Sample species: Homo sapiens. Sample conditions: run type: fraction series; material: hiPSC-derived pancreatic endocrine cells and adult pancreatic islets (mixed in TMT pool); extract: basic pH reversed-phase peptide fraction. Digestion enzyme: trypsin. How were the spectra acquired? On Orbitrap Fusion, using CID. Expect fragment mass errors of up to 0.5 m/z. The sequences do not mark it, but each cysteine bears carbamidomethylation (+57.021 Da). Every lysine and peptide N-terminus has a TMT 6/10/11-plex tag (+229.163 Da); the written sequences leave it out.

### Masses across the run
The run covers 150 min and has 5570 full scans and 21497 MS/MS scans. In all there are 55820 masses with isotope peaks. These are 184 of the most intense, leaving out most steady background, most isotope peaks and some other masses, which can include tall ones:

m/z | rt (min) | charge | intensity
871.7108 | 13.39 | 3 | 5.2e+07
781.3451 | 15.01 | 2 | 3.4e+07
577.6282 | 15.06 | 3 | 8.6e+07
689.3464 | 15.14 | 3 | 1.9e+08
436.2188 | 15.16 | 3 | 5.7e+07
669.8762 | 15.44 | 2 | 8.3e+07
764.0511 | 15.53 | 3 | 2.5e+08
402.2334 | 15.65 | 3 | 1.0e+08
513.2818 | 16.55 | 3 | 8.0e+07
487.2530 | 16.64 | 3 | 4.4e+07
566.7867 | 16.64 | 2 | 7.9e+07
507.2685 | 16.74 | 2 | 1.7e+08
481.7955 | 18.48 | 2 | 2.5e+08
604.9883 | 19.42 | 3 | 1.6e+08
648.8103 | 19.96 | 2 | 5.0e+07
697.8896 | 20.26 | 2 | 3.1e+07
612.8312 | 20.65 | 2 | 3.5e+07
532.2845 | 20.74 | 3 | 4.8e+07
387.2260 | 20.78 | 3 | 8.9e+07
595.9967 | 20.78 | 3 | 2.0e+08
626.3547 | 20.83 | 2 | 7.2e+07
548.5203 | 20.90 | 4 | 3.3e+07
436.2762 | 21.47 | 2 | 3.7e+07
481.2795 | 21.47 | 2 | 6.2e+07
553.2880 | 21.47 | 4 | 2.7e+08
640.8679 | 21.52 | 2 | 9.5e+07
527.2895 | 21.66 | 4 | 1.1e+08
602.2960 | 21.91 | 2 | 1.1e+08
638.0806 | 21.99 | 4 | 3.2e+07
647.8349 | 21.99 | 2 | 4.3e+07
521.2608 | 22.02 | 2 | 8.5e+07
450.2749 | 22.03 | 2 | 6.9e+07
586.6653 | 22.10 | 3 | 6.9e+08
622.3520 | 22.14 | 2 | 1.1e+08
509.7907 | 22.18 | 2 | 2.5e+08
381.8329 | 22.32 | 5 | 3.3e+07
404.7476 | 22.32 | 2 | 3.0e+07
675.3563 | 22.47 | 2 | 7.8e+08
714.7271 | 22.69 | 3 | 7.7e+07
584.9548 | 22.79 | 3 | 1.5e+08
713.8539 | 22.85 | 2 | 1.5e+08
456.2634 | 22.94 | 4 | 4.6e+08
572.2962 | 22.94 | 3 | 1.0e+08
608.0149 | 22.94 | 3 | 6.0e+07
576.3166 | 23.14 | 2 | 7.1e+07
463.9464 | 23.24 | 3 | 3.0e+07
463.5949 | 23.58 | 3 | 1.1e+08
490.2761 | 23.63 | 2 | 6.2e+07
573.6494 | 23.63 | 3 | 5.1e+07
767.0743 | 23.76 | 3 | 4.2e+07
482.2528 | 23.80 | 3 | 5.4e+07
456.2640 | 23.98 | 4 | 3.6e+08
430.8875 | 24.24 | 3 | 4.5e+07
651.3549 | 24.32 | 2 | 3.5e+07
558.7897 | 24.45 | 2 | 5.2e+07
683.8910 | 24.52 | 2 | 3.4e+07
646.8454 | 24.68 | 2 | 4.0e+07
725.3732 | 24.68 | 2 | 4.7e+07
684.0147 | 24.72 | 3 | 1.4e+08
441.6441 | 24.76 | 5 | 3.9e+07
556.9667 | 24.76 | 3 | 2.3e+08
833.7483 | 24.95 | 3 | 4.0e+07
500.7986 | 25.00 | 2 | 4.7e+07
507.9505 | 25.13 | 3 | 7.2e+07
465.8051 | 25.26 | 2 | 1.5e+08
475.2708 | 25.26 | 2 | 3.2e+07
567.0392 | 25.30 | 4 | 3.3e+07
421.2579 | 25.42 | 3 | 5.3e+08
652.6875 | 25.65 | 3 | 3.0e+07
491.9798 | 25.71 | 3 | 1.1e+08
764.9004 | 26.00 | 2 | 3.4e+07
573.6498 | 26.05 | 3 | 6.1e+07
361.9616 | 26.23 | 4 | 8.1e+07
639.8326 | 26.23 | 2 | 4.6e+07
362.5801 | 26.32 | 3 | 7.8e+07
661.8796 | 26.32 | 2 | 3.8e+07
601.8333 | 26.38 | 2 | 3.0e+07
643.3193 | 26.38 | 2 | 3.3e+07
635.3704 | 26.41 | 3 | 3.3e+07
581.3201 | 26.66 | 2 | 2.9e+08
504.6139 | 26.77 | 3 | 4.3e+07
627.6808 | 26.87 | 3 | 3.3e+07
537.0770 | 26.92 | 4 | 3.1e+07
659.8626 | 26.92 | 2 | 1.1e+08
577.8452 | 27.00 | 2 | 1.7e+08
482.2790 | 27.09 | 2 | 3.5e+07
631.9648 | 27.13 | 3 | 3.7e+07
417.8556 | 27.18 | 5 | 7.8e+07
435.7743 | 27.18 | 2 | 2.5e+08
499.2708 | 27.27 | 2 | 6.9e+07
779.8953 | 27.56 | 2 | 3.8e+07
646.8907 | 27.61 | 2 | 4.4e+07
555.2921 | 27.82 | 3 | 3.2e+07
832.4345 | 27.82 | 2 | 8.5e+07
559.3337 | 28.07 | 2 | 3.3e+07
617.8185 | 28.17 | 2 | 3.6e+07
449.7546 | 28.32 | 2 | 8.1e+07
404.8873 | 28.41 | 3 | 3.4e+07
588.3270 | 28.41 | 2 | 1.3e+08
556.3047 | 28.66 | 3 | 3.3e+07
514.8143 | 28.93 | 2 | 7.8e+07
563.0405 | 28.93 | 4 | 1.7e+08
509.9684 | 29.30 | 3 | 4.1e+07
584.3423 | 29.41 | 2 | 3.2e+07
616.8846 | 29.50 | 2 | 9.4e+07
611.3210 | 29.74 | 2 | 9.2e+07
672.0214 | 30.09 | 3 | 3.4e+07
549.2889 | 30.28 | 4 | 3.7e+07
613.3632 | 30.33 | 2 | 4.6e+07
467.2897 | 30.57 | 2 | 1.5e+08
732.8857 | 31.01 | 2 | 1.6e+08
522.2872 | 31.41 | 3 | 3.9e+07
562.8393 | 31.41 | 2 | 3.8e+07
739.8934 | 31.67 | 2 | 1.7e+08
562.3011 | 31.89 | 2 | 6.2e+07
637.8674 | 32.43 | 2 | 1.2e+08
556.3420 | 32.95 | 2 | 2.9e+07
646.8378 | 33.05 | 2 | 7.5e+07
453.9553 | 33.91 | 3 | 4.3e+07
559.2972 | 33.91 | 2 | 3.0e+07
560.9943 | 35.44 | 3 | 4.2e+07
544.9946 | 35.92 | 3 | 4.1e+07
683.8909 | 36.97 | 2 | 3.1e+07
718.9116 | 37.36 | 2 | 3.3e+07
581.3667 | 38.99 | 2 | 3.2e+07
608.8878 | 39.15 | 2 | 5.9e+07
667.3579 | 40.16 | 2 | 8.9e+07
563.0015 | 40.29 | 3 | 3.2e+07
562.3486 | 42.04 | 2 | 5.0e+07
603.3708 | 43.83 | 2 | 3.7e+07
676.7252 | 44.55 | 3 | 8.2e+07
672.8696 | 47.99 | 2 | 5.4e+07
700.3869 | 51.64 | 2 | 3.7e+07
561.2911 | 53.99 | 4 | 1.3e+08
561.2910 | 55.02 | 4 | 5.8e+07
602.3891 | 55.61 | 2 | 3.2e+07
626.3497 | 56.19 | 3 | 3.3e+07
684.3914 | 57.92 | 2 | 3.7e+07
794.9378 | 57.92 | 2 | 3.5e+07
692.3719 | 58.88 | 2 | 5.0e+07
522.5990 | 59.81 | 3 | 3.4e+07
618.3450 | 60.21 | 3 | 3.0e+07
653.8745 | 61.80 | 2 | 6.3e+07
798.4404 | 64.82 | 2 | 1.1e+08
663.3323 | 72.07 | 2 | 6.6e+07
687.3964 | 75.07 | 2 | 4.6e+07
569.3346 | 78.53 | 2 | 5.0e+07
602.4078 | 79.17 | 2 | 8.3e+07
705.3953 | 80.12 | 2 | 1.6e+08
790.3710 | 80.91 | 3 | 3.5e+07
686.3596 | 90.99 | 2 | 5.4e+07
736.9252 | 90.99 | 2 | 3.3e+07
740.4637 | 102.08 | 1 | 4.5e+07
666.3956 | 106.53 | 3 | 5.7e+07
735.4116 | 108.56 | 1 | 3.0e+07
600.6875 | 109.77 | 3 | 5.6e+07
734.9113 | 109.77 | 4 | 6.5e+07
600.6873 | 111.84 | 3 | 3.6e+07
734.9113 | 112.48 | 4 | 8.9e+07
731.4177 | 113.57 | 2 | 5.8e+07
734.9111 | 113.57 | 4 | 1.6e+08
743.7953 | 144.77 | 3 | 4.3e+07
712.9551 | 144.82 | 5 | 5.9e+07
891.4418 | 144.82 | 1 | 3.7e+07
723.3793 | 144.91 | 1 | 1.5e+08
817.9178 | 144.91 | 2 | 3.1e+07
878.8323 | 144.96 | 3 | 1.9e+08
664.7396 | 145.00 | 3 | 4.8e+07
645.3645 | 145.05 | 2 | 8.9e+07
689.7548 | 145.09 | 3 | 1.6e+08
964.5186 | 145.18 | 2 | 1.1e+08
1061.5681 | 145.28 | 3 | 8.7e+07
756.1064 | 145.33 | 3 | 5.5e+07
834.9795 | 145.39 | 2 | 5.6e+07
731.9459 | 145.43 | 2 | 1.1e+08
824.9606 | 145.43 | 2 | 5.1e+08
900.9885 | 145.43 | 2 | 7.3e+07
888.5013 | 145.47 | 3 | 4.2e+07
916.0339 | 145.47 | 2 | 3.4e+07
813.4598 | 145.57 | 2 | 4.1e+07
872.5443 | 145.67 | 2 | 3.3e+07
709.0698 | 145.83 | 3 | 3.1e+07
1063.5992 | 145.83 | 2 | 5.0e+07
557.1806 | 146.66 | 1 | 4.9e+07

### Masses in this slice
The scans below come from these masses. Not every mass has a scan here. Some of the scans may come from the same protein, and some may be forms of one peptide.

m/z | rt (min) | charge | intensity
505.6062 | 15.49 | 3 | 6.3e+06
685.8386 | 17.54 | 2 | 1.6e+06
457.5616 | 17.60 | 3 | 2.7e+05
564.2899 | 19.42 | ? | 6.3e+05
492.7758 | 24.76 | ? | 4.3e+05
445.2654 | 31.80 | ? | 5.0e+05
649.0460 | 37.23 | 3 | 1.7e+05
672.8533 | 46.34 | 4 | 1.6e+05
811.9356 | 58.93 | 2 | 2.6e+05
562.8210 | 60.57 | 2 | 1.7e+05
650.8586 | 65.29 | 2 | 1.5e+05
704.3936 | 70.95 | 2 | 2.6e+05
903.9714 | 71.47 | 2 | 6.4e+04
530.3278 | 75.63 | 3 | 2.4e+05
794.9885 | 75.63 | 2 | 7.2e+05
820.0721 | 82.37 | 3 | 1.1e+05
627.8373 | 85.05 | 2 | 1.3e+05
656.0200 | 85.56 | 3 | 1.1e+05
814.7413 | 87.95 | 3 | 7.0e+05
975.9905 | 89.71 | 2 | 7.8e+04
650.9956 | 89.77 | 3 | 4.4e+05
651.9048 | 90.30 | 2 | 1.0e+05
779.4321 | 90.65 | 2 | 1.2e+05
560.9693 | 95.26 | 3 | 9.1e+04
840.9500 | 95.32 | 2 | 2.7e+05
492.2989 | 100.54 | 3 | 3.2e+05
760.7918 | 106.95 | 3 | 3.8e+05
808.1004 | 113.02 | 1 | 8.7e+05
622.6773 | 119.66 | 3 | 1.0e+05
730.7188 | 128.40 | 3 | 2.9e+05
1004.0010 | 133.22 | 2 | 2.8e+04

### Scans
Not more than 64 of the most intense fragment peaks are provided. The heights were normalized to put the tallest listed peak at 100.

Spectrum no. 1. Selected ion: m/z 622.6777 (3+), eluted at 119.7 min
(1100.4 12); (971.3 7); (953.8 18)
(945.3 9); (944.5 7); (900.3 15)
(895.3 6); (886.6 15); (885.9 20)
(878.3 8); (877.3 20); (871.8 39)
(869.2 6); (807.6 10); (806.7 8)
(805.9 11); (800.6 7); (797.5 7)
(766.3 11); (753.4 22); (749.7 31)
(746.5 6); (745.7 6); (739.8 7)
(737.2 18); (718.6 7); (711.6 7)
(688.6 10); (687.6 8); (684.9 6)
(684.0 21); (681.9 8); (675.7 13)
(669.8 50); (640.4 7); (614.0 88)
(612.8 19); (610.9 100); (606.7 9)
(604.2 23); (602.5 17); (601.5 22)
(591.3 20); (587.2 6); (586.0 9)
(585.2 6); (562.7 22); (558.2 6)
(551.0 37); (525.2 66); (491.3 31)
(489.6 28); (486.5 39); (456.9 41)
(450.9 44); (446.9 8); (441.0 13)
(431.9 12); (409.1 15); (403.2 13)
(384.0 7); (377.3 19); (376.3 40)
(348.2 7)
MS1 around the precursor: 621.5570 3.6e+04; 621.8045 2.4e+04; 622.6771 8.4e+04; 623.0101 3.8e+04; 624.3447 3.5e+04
Annotated peaks:
| m/z | ion |
|---|---|
| 376.3 | y1 +K |
| 491.3 | y2 +D |
| 766.3 | y4 +FQ |
| 384.0 | y4²⁺ |
| 614.0 | y8²⁺ |
| 640.4 | b4 |
| 753.4 | b5 +L |
| 450.9 | b6²⁺ +F |
| 486.5 | b7²⁺ +A |
| 551.0 | b8²⁺ +E |
| 688.6 | b10²⁺ +FQ |
Peptide call: ANPQLFAEFQDK
Estimated confidence: 0.99
Other candidates: none close

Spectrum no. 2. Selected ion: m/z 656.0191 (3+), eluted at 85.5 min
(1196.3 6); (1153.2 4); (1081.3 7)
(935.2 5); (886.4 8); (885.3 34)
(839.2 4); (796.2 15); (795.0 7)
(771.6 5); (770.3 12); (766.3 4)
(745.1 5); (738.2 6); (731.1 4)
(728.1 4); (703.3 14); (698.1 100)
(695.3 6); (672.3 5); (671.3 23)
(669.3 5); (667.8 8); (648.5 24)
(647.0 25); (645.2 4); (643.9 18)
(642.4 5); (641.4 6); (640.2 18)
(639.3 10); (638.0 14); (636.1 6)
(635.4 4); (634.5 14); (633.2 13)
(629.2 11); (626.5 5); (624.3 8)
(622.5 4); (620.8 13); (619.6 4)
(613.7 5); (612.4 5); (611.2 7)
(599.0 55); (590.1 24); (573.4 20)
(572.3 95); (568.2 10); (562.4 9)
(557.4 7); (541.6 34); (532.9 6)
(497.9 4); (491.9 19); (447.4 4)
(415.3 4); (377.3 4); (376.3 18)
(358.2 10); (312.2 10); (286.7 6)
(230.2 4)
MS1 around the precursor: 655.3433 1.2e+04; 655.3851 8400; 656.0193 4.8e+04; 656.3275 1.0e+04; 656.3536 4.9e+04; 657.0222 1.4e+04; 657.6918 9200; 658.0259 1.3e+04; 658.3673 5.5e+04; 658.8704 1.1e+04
Annotated peaks:
| m/z | ion |
|---|---|
| 572.3 | y5 |
| 286.7 | y5²⁺ |
| 671.3 | y6 +V |
| 358.2 | b1 +Q |
| 568.2 | b3 +PL |
| 669.3 | b4 +T |
| 648.5 | b10²⁺ |
| 698.1 | b11²⁺ +V |
| 639.3 | b10-H2O²⁺ |
| 541.6 | b8²⁺ or y10²⁺ |
| 599.0 | y11²⁺ or b9²⁺ |
| 770.3 | y7 or b5 |
| 885.3 | y8 or b6 |
| 573.4 | y5+i |
| 672.3 | y6+i |
Peptide call: QPLTTDPVDVVPQDGR
Estimated confidence: 0.99
Other candidates: none close

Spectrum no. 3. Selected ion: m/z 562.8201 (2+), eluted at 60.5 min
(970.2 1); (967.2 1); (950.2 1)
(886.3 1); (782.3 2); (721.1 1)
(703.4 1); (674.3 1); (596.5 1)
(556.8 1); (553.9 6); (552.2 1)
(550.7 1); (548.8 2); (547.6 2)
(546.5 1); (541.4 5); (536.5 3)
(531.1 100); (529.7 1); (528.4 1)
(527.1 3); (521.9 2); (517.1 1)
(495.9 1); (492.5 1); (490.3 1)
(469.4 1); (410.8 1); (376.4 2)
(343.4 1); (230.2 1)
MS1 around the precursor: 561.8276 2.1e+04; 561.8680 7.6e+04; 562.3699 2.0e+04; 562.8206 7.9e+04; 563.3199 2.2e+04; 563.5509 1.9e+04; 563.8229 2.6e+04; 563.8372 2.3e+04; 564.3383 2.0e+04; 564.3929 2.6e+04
Annotated peaks:
| m/z | ion |
|---|---|
| 521.9 | y4 |
Peptide call: LFLAM[Oxidation]ER
Estimated confidence: 0.90
Other candidates: none close

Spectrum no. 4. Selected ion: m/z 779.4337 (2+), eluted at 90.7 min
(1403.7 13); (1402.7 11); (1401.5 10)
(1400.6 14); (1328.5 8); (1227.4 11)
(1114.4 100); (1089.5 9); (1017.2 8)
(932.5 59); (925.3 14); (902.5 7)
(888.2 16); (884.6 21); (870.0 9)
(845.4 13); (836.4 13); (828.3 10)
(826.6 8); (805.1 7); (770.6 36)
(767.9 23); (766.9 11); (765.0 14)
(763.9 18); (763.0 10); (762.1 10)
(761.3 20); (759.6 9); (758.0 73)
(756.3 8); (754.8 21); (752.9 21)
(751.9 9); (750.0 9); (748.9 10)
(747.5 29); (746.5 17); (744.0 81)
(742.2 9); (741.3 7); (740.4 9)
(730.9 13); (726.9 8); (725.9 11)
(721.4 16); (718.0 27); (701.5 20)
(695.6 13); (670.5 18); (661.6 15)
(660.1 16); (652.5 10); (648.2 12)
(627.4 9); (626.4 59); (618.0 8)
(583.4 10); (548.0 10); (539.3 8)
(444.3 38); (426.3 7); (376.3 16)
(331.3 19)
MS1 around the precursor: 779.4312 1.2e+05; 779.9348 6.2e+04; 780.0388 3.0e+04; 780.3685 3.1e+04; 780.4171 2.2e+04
Annotated peaks:
| m/z | ion |
|---|---|
| 376.3 | y1 +K |
| 539.3 | y2 +Y |
| 626.4 | y3 +S |
| 1114.4 | y7 |
| 331.3 | b1 +T |
| 444.3 | b2 +L |
| 670.5 | b4 +PE |
| 932.5 | b6 +FD |
| 426.3 | b2-H2O |
| 770.6 | prec-H2O²⁺ |
| 627.4 | y3+i |
Peptide call: TLPEFDSYK
Estimated confidence: 0.99
Other candidates: none close

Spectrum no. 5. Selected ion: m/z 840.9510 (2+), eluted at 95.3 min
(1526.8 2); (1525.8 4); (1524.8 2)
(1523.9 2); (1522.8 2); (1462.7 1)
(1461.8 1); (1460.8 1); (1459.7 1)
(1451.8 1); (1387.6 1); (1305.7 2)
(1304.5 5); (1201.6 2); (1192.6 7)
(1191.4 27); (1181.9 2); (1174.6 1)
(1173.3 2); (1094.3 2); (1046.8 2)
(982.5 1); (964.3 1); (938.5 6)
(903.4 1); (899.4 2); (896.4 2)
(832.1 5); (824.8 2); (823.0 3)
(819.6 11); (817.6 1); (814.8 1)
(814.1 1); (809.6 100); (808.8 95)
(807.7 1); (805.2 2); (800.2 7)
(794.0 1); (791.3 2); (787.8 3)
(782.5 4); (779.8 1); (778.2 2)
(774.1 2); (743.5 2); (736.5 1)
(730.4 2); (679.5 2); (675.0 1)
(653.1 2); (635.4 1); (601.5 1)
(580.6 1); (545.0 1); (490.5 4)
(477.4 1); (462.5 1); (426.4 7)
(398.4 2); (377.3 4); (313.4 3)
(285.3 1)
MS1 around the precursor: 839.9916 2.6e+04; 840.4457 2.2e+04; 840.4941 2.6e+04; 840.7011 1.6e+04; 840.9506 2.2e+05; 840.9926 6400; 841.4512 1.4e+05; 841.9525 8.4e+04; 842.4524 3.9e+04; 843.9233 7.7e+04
Annotated peaks:
| m/z | ion |
|---|---|
| 938.5 | y10 |
| 1191.4 | y13 +PGV |
| 1304.5 | y14 +L |
| 377.3 | b1 +M[Oxidation] |
| 490.5 | b2 +L |
| 832.1 | prec-H2O²⁺ |
| 1192.6 | y13+i |
| 1305.7 | y14+i |
Peptide call: M[Oxidation]LPGVGVFGTGSSAR
Estimated confidence: 0.99
Other candidates: none close

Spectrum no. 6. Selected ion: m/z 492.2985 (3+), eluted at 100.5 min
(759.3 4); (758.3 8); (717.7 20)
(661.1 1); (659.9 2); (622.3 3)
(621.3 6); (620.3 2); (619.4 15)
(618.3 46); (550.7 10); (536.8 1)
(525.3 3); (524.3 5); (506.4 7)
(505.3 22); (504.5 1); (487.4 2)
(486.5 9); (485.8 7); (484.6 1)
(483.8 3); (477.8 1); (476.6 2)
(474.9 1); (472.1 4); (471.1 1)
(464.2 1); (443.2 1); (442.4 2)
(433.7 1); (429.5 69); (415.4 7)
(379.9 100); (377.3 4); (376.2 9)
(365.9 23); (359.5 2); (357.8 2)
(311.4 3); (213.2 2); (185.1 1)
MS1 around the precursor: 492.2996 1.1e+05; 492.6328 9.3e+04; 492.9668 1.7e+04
Annotated peaks:
| m/z | ion |
|---|---|
| 376.2 | y1 +K |
| 505.3 | y2 +E |
| 618.3 | y3 +L |
| 524.3 | b2 +FF |
| 621.3 | b3 +P |
| 758.3 | b4 +H |
| 379.9 | b4²⁺ |
| 429.5 | b5²⁺ +V |
| 485.8 | b6²⁺ +L |
| 550.7 | b7²⁺ +E |
| 486.5 | prec-H2O³⁺ |
| 506.4 | y2+i |
| 619.4 | y3+i |
| 622.3 | b3+i |
| 759.3 | b4+i |
Peptide call: FFPHVLEK
Estimated confidence: 0.99
Other candidates: none close

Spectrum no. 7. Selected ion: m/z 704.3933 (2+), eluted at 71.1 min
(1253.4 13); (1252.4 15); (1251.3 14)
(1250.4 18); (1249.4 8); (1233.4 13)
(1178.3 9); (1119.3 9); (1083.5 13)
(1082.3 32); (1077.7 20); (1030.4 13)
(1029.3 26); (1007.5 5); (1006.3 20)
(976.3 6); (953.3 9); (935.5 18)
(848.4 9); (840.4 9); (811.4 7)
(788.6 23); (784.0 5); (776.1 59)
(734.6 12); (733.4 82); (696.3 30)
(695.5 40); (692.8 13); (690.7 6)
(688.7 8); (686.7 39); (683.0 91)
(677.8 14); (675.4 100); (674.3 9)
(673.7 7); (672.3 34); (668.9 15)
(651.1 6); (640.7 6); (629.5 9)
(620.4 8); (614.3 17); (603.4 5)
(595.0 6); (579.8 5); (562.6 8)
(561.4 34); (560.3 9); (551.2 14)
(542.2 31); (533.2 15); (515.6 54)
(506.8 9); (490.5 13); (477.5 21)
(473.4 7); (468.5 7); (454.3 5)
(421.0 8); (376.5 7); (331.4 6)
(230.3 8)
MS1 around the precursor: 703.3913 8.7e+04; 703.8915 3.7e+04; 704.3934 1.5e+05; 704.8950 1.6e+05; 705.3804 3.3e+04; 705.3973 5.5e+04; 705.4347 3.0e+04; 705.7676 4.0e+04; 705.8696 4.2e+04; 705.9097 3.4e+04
Annotated peaks:
| m/z | ion |
|---|---|
| 473.4 | y4 |
| 620.4 | y5 +F |
| 733.4 | y6 +L |
| 848.4 | y7 +D |
| 1077.7 | y9 +TQ |
| 331.4 | b1 +T |
| 560.3 | b3 +TQ |
| 675.4 | b4 +D |
| 788.6 | b5 +L |
| 935.5 | b6 +F |
| 603.4 | y5-NH3 |
| 695.5 | prec-H2O²⁺ |
| 734.6 | y6+i |
Peptide call: TTQDLFAINR
Estimated confidence: 0.99
Other candidates: none close

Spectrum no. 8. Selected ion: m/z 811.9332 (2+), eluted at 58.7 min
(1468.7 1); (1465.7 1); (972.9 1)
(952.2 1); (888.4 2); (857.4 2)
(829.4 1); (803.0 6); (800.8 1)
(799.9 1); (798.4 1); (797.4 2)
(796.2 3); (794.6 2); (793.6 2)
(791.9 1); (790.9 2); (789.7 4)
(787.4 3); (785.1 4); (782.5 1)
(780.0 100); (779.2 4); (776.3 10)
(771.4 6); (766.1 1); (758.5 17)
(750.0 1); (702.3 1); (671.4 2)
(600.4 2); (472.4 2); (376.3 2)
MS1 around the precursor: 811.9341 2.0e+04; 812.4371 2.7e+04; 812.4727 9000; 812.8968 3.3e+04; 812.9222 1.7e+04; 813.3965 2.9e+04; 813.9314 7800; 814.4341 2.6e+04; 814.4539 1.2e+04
Annotated peaks:
| m/z | ion |
|---|---|
| 376.3 | y1 +K |
| 472.4 | b2 +LE |
| 600.4 | b3 +Q |
| 671.4 | b4 +A |
| 803.0 | prec-H2O²⁺ |
Peptide call: LEQAWM[Oxidation]NEK
Estimated confidence: 0.90
Other candidates: none close

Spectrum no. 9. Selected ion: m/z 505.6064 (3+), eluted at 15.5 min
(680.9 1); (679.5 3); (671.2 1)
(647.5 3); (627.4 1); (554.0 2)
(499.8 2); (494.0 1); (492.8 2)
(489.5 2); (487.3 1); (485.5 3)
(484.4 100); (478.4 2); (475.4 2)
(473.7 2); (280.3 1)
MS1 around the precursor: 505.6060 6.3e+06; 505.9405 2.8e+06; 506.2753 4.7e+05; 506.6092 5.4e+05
Annotated peaks:
| m/z | ion |
|---|---|
| 489.5 | b5²⁺ |
| 554.0 | b6²⁺ +E |
Peptide call: KM[Oxidation]GGEEFSR
Estimated confidence: 0.90
Other candidates: none close

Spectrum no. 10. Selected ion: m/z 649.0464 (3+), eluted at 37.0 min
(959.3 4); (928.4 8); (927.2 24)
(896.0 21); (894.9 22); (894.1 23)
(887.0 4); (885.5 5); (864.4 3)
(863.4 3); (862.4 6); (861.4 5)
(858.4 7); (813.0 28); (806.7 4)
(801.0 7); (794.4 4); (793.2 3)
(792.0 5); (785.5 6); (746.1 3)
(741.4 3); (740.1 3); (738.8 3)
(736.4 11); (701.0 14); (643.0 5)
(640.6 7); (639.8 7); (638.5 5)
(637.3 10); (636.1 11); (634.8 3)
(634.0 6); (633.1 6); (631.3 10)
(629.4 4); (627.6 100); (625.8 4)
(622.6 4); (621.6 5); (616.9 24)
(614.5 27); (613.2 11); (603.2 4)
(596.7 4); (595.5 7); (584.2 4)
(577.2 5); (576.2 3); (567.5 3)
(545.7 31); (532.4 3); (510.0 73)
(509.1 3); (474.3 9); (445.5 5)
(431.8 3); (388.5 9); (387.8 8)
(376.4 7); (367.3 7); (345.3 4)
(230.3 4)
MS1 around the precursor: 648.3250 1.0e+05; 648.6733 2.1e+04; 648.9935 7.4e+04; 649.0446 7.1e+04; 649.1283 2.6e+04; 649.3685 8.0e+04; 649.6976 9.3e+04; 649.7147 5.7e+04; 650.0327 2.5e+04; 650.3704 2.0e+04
Annotated peaks:
| m/z | ion |
|---|---|
| 376.4 | y1 +K |
| 510.0 | y5²⁺ |
| 567.5 | y6²⁺ +D |
| 701.0 | y9²⁺ +PVA |
| 736.4 | y10²⁺ +A |
| 801.0 | y11²⁺ +E |
| 345.3 | b1 +D |
| 474.3 | b2 +E |
| 741.4 | b5 +APV |
| 785.5 | b11²⁺ |
| 614.5 | a4 |
Peptide call: DEAPVADGVEKK
Estimated confidence: 0.99
Other candidates: none close

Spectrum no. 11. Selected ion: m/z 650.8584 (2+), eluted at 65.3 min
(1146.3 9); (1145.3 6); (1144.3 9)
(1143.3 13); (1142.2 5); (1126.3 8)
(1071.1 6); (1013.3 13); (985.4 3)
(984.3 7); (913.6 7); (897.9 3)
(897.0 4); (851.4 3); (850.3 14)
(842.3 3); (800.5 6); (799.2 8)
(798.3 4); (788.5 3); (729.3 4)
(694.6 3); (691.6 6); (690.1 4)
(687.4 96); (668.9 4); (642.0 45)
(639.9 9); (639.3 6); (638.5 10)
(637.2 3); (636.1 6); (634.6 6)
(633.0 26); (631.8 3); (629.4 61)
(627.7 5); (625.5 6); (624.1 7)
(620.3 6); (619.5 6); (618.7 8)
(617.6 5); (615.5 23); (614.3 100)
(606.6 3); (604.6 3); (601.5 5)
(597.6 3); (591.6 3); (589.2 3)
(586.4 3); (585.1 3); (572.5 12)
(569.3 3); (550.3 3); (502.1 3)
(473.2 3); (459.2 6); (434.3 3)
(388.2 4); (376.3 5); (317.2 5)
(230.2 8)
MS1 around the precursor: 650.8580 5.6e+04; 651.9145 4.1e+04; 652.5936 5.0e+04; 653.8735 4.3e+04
Annotated peaks:
| m/z | ion |
|---|---|
| 614.3 | y4 |
| 729.3 | y5 +D |
| 842.3 | y6 +I |
| 984.3 | y8 +AA |
| 317.2 | b1 +S |
| 388.2 | b2 +A |
| 459.2 | b3 +A |
| 572.5 | b4 +I |
| 687.4 | b5 +D |
| 850.3 | b6 +Y |
| 1013.3 | b7 +Y |
| 642.0 | prec-H2O²⁺ |
| 851.4 | b6+i |
Peptide call: SAAIDYYLR
Estimated confidence: 0.99
Other candidates: none close

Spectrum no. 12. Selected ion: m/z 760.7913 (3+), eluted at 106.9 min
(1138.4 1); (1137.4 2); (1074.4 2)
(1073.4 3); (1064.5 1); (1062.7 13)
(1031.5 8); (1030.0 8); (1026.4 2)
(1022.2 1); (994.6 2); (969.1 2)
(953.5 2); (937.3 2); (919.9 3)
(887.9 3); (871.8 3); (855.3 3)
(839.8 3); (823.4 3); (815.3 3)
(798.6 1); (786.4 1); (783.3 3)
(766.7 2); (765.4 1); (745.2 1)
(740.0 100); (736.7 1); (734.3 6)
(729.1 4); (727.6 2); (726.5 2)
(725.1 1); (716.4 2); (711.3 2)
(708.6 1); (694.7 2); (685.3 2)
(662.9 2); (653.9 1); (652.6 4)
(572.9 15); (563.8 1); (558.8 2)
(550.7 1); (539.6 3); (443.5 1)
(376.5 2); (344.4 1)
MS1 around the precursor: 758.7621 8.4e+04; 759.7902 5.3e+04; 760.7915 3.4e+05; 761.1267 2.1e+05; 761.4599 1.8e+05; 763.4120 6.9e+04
Annotated peaks:
| m/z | ion |
|---|---|
| 652.6 | y3 +LYK |
| 855.3 | y10²⁺ |
| 919.9 | y11²⁺ +E |
| 871.8 | b11²⁺ |
Peptide call: NVELTKPM[Oxidation]QILYK
Estimated confidence: 0.90
Other candidates: none close

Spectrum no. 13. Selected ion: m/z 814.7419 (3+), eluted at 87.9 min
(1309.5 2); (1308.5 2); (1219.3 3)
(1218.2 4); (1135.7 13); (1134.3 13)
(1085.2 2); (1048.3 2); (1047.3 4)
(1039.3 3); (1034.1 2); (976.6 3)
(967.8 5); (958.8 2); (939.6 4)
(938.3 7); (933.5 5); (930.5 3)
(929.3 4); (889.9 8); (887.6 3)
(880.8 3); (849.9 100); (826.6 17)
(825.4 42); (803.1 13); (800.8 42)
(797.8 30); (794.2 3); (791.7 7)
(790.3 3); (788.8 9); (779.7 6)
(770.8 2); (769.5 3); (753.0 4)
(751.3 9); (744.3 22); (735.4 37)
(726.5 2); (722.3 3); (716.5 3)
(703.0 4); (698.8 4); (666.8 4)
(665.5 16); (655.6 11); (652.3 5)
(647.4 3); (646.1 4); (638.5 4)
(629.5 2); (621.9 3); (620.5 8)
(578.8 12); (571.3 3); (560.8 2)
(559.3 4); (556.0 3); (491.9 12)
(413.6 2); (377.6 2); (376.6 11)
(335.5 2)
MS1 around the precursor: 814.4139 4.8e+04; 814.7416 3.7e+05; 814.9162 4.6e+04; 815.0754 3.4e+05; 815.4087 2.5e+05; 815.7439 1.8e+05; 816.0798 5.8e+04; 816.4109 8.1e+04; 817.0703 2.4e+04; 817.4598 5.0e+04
Annotated peaks:
| m/z | ion |
|---|---|
| 376.6 | y1 +K |
| 665.5 | y4 +SSD |
| 825.4 | y5 +C |
| 797.8 | y13²⁺ |
| 753.0 | b12²⁺ |
| 976.6 | b16²⁺ |
| 1034.1 | b17²⁺ +D |
| 647.4 | y4-H2O |
| 800.8 | b13-H2O²⁺ |
| 744.3 | b12-H2O²⁺ or b12-NH3²⁺ |
| 788.8 | y13-H2O²⁺ or y13-NH3²⁺ |
| 377.6 | y1+i |
Peptide call: LCCSVPTSPATTICSSDK
Estimated confidence: 0.90
Other candidates: none close

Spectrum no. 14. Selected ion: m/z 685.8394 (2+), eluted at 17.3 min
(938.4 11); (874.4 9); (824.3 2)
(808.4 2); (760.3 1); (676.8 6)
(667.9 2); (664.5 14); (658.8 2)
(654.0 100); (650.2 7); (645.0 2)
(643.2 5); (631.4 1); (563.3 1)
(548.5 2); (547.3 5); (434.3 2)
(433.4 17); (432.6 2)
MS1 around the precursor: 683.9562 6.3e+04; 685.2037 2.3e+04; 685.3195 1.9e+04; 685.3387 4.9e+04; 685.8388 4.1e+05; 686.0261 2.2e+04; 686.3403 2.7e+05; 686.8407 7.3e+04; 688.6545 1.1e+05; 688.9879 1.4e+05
Annotated peaks:
| m/z | ion |
|---|---|
| 433.4 | y2 +GK |
| 824.3 | y5 +EM[Oxidation]N[Deamidated] |
| 547.3 | b3 +AMD |
| 938.4 | b6 +EM[Oxidation]N[Deamidated] |
| 676.8 | prec-H2O²⁺ |
| 434.3 | y2+i |
Peptide call: AMDEM[Oxidation]N[Deamidated]GK
Estimated confidence: 0.90
Other candidates: AM[Oxidation]DEMN[Deamidated]GK (prob. 0.10)
These differ only in where the modification sits.

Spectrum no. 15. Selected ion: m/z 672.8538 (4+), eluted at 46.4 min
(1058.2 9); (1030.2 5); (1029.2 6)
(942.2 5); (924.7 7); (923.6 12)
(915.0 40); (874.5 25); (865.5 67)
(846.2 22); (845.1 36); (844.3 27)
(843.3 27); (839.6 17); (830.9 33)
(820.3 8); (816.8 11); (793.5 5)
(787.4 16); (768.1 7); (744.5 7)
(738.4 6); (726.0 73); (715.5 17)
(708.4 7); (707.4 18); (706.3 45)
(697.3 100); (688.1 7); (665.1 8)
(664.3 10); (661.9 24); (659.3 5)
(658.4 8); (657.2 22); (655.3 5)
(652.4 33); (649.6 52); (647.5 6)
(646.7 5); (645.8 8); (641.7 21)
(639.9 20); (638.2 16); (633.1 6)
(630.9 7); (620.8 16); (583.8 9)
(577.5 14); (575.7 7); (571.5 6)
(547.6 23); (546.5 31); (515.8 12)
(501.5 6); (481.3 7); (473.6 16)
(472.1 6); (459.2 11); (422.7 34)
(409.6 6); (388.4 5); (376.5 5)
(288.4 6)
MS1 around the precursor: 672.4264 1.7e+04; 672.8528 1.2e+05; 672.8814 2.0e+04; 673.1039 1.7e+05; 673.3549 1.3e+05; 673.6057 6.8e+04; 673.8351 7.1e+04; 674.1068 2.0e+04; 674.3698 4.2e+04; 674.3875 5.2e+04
Annotated peaks:
| m/z | ion |
|---|---|
| 388.4 | y4 |
| 459.2 | y5 +A |
| 546.5 | y6 +S |
| 706.3 | y7 +C |
| 843.3 | y8 +H |
| 620.8 | y12²⁺ |
| 473.6 | b4²⁺ |
| 830.9 | b11²⁺ |
| 874.5 | b12²⁺ +S |
| 923.6 | b13²⁺ +V |
| 661.9 | b14³⁺ or y19-H2O³⁺ |
| 697.3 | b8²⁺ or y14-H2O²⁺ |
| 707.4 | y7+i |
Peptide call: TKEQFGQDGPISVHCSAGVGR
Estimated confidence: 0.99
Other candidates: none close

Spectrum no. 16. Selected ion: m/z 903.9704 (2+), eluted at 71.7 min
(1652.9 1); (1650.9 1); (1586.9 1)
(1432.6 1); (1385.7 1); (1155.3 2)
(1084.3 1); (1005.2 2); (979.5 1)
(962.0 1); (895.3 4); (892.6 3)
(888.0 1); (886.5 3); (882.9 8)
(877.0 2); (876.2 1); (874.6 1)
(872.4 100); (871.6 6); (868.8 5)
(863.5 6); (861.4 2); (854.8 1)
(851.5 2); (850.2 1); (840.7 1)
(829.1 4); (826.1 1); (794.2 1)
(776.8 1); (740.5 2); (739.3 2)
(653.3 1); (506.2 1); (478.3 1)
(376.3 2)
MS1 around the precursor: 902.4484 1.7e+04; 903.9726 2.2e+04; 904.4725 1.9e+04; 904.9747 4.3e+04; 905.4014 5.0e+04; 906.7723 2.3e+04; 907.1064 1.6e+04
Annotated peaks:
| m/z | ion |
|---|---|
| 376.3 | y1 +K |
Peptide call: EFM[Oxidation]ANTESYLK
Estimated confidence: 0.90
Other candidates: none close

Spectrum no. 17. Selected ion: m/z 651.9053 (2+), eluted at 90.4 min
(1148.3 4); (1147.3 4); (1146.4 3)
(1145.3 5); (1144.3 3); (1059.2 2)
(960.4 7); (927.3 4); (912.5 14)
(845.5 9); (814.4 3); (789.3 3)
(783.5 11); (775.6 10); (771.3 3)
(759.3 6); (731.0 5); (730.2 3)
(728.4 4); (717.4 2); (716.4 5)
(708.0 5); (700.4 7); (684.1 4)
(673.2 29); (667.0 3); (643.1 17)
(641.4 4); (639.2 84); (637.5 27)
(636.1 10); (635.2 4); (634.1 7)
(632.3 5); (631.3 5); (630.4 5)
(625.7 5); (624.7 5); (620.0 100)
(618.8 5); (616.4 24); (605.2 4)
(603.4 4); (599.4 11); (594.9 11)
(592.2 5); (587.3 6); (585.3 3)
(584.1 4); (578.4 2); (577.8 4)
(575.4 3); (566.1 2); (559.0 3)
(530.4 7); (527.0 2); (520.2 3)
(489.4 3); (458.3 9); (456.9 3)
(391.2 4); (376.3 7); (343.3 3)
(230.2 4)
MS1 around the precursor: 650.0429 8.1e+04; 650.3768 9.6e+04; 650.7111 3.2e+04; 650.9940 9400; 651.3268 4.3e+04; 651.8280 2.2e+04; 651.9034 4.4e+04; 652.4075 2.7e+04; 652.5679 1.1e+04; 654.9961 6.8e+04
Annotated peaks:
| m/z | ion |
|---|---|
| 376.3 | y1 +K |
| 489.4 | y2 +L |
| 603.4 | y3 +N |
| 845.5 | y5 +EL |
| 343.3 | b1 +I |
| 458.3 | b2 +D |
| 587.3 | b3 +E |
| 700.4 | b4 +L |
| 814.4 | b5 +N |
| 643.1 | prec-H2O²⁺ |
Peptide call: IDELNLK
Estimated confidence: 0.90
Other candidates: none close

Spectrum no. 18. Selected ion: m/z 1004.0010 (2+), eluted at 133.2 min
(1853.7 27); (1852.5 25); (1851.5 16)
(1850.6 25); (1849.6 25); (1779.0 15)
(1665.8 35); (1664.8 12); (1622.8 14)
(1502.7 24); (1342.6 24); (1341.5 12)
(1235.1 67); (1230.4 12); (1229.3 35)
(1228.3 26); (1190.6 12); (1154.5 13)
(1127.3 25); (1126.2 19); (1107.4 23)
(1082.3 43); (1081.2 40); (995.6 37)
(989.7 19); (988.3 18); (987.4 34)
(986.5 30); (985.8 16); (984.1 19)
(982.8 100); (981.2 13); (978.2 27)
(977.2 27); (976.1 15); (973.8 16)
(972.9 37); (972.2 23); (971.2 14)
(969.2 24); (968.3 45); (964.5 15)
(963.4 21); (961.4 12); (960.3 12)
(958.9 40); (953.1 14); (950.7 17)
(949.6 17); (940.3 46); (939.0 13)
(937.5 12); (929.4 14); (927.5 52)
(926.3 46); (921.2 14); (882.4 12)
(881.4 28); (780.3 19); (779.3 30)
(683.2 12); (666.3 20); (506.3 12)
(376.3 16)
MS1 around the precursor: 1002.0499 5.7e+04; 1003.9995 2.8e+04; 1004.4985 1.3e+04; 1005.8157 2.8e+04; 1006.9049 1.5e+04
Annotated peaks:
| m/z | ion |
|---|---|
| 376.3 | y1 +K |
| 881.4 | y5 |
| 1081.2 | y7 +AE |
| 1228.3 | y8 +F |
| 1341.5 | y9 +L |
| 506.3 | b2 +LY |
| 666.3 | b3 +C |
| 779.3 | b4 +L |
| 926.3 | b5 +F |
| 1126.2 | b7 +AE |
| 780.3 | b4+i |
| 882.4 | y5+i |
Peptide call: LYCLFAECCGQK
Estimated confidence: 0.90
Other candidates: none close

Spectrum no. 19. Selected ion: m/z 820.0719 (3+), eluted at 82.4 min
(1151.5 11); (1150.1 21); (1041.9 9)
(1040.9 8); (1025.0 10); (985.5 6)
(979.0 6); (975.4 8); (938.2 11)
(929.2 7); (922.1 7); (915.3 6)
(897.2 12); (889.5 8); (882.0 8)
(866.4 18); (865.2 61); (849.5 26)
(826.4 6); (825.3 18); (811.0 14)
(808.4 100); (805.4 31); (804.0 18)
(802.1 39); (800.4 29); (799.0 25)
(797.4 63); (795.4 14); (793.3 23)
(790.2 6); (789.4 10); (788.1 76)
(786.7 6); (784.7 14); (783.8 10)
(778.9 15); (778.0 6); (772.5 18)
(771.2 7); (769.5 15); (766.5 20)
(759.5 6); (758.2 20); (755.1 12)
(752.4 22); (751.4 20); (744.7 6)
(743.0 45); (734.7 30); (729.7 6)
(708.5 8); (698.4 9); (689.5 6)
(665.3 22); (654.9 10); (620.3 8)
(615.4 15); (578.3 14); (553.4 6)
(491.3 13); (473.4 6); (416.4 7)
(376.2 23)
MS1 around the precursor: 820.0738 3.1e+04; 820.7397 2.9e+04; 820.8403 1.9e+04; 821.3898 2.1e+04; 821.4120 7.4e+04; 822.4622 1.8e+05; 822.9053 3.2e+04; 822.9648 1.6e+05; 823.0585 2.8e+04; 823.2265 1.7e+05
Against scan 13, this peptide measures about 15.99 Da heavier. The peaks in common include that scan's y1, y4 and y5. Shifted by that mass, divided by the ion's charge: that scan's b17²⁺ to 1041.9, y13²⁺ to 805.4.
Annotated peaks:
| m/z | ion |
|---|---|
| 376.2 | y1 +K |
| 491.3 | y2 +D |
| 578.3 | y3 +S |
| 665.3 | y4 +S |
| 825.3 | y5 +C |
| 938.2 | y6 +I |
| 654.9 | y10²⁺ |
| 698.4 | y11²⁺ +S |
| 805.4 | y13²⁺ +P[Oxidation]T |
| 849.5 | b5 |
| 897.2 | b14²⁺ |
| 1041.9 | b17²⁺ +SSD |
| 473.4 | y2-H2O |
| 689.5 | y11-H2O²⁺ |
| 615.4 | b9-H2O²⁺ |
| 975.4 | b16-H2O²⁺ |
| 808.4 | b13-H2O²⁺ or y5-NH3 |
| 826.4 | y5+i |
Peptide call: LCCSVP[Oxidation]TSPATTICSSDK
Estimated confidence: 0.60
Other candidates: none of these (prob. 0.40)

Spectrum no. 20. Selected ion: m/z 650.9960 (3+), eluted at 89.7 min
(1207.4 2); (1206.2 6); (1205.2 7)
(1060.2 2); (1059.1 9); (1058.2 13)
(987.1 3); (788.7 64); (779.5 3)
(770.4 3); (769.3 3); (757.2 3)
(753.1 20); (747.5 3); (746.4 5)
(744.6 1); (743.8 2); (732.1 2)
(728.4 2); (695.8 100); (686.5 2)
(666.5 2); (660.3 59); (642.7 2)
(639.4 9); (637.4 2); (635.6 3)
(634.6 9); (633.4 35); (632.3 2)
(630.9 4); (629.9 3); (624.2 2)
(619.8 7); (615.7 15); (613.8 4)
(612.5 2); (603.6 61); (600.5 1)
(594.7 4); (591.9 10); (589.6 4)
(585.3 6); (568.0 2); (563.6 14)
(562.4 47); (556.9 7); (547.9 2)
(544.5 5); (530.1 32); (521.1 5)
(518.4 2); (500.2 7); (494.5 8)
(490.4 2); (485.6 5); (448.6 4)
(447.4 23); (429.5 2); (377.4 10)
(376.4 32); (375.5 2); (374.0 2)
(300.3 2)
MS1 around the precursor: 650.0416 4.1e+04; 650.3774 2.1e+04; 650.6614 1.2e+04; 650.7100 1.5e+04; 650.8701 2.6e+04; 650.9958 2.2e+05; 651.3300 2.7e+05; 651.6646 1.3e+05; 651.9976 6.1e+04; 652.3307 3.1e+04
Annotated peaks:
| m/z | ion |
|---|---|
| 376.4 | y1 +K |
| 562.4 | y3 +DA |
| 633.4 | y4 +A |
| 746.4 | y5 +L |
| 757.2 | b4 |
| 494.5 | b6²⁺ +TE |
| 530.1 | b7²⁺ +A |
| 603.6 | b8²⁺ +F |
| 660.3 | b9²⁺ +L |
| 695.8 | b10²⁺ +A |
| 753.1 | b11²⁺ +D |
| 788.7 | b12²⁺ +A |
| 544.5 | y3-H2O |
| 447.4 | y2 or y6²⁺ |
| 563.6 | y3+i |
| 634.6 | y4+i |
| 747.5 | y5+i |
Peptide call: M[Oxidation]YGCTEAFLADAK
Estimated confidence: 0.99
Other candidates: none close

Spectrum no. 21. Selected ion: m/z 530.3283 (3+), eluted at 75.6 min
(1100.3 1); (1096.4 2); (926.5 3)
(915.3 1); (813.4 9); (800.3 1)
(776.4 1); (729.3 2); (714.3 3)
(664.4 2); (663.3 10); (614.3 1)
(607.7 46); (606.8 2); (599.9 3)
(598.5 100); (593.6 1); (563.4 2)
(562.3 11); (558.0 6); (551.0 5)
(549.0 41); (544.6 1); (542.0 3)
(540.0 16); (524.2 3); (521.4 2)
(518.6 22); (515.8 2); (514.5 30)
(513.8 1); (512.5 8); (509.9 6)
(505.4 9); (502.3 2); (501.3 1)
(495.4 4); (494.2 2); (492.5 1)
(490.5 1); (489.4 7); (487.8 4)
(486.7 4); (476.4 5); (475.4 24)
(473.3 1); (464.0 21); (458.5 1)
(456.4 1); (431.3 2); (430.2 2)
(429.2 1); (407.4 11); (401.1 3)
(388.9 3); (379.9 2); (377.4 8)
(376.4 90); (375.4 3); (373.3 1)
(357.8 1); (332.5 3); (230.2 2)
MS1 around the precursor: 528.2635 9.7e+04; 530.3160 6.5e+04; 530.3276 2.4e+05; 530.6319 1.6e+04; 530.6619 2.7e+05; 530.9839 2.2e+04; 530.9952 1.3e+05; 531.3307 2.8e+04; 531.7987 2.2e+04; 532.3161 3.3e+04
Annotated peaks:
| m/z | ion |
|---|---|
| 376.4 | y1 +K |
| 475.4 | y2 +V |
| 562.3 | y3 +S |
| 663.3 | y4 +T |
| 332.5 | y4²⁺ |
| 388.9 | y5²⁺ +I |
| 714.3 | b5 |
| 813.4 | b6 +V |
| 407.4 | b6²⁺ |
| 926.5 | b7 +I |
| 464.0 | b7²⁺ |
| 514.5 | b8²⁺ +T |
| 558.0 | b9²⁺ +S |
| 607.7 | b10²⁺ +V |
| 379.9 | y5-H2O²⁺ |
| 505.4 | b8-H2O²⁺ |
| 549.0 | b9-H2O²⁺ |
| 598.5 | b10-H2O²⁺ |
| 377.4 | y1+i |
| 476.4 | y2+i |
| 563.4 | y3+i |
| 664.4 | y4+i |
Peptide call: QGGELVITSVK
Estimated confidence: 0.99
Other candidates: none close

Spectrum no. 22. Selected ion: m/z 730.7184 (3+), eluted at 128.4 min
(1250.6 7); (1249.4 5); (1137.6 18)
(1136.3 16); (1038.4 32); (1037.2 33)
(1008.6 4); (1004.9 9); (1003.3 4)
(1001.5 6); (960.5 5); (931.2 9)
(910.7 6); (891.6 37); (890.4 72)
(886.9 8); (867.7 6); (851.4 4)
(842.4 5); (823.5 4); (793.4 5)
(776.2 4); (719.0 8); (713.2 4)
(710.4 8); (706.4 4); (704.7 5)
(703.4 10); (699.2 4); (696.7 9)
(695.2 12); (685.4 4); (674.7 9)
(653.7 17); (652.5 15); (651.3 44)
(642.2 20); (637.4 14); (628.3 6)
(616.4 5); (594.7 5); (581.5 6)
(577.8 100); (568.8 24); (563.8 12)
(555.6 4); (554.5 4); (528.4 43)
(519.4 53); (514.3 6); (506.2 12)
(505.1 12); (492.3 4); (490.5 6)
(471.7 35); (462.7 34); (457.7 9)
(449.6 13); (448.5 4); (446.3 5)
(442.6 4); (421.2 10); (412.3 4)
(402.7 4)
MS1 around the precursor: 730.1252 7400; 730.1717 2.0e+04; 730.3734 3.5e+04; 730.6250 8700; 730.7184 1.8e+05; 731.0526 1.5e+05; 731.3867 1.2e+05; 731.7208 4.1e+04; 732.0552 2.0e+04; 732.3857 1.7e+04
Annotated peaks:
| m/z | ion |
|---|---|
| 706.4 | y6 |
| 793.4 | y7 +S |
| 890.4 | y8 +P |
| 1037.2 | y9 +F |
| 519.4 | y9²⁺ |
| 1136.3 | y10 +V |
| 568.8 | y10²⁺ |
| 703.4 | b5 |
| 421.2 | b6²⁺ +H |
| 471.7 | b7²⁺ +T |
| 577.8 | b9²⁺ +LV |
| 651.3 | b10²⁺ +F |
| 699.2 | b11²⁺ +P |
| 1008.6 | b17²⁺ |
| 776.2 | y7-NH3 |
Peptide call: GDTLSHTLVFPSSEAFPR
Estimated confidence: 0.99
Other candidates: none close

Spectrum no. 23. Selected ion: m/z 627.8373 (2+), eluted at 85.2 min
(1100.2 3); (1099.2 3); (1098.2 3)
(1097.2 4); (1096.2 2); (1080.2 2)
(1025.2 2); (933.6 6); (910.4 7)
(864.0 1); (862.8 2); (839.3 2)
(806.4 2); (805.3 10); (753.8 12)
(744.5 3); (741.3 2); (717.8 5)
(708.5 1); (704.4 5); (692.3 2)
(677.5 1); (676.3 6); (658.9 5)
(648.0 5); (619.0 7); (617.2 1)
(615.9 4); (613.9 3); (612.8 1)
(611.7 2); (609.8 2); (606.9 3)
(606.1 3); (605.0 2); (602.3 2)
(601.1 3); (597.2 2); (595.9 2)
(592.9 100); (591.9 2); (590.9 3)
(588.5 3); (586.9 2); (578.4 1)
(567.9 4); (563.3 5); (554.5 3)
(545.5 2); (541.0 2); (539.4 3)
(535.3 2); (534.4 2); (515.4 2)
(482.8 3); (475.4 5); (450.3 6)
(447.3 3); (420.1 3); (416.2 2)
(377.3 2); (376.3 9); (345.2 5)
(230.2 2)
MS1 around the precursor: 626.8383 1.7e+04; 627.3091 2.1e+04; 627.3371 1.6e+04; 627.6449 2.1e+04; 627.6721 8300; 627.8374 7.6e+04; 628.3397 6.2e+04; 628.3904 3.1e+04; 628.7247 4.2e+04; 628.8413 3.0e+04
Annotated peaks:
| m/z | ion |
|---|---|
| 450.3 | y3 +QFR |
| 910.4 | y7 |
| 345.2 | b1 +D |
| 416.2 | b2 +A |
| 563.3 | b3 +F |
| 676.3 | b4 +L |
| 805.3 | b5 +E |
| 933.6 | b6 +Q |
| 806.4 | b5+i |
Peptide call: DAFLEQFR
Estimated confidence: 0.99
Other candidates: none close

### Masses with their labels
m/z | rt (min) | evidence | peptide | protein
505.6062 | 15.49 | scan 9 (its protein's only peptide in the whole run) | KM[Oxidation]GGEEFSR | ATL1 (rests on one peptide)
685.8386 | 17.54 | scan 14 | AMDEM[Oxidation]N[Deamidated]GK (site uncertain) | HNRNPR
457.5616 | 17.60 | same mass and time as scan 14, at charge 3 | AMDEM[Oxidation]N[Deamidated]GK (site uncertain) | HNRNPR
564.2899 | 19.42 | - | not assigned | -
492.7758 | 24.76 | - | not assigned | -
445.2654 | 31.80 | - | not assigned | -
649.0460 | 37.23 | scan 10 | DEAPVADGVEKK | GAP43
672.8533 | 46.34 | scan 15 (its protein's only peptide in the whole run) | TKEQFGQDGPISVHCSAGVGR | PTPRD (or a close relative) (rests on one peptide)
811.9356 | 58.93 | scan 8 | LEQAWM[Oxidation]NEK | GINS4
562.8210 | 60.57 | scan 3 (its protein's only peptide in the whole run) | LFLAM[Oxidation]ER | SPHK2 (rests on one peptide)
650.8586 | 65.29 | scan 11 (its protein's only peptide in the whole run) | SAAIDYYLR | TIMM22 (rests on one peptide)
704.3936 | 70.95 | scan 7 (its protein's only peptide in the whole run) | TTQDLFAINR | RHOBTB3 (rests on one peptide)
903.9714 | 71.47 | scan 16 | EFM[Oxidation]ANTESYLK | GINS4
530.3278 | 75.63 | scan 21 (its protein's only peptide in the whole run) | QGGELVITSVK | SFRP2 (rests on one peptide)
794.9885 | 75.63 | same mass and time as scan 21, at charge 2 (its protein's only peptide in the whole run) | QGGELVITSVK | SFRP2 (rests on one peptide)
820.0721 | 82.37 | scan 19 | LCCSVP[Oxidation]TSPATTICSSDK (uncertain) | -
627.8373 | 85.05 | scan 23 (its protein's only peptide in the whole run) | DAFLEQFR | TUBG2 (rests on one peptide)
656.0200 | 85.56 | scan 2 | QPLTTDPVDVVPQDGR | ZMYND8
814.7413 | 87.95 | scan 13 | LCCSVPTSPATTICSSDK | -
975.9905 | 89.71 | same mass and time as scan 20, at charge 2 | M[Oxidation]YGCTEAFLADAK | ZMYND8
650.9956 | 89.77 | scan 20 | M[Oxidation]YGCTEAFLADAK | ZMYND8
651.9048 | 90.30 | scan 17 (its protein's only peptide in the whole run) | IDELNLK | CEP135 (rests on one peptide)
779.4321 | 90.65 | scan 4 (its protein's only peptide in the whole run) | TLPEFDSYK | CABIN1 (rests on one peptide)
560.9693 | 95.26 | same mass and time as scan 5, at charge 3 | M[Oxidation]LPGVGVFGTGSSAR | GFOD2
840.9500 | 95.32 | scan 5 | M[Oxidation]LPGVGVFGTGSSAR | GFOD2
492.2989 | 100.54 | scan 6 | FFPHVLEK | GINS4
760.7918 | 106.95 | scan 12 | NVELTKPM[Oxidation]QILYK | CNOT1
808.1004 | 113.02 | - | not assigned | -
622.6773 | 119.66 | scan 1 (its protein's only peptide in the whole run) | ANPQLFAEFQDK | SALL4 (rests on one peptide)
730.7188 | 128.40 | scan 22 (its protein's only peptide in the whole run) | GDTLSHTLVFPSSEAFPR | LCMT2 (rests on one peptide)
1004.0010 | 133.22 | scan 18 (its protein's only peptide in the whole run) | LYCLFAECCGQK | TOR1A (rests on one peptide)

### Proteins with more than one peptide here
- Scans 2 and 20: 2 peptides of MYND-type zinc finger-containing chromatin reader ZMYND8 (ZMYND8, Q9ULU4). These scans cover residues 71-86 and 206-218 of its 1186 residues.
- Scans 6, 8 and 16: 3 peptides of DNA replication complex GINS protein SLD5 (GINS4, Q9BRT9). These scans cover residues 30-38, 103-110 and 132-142 of its 223 residues.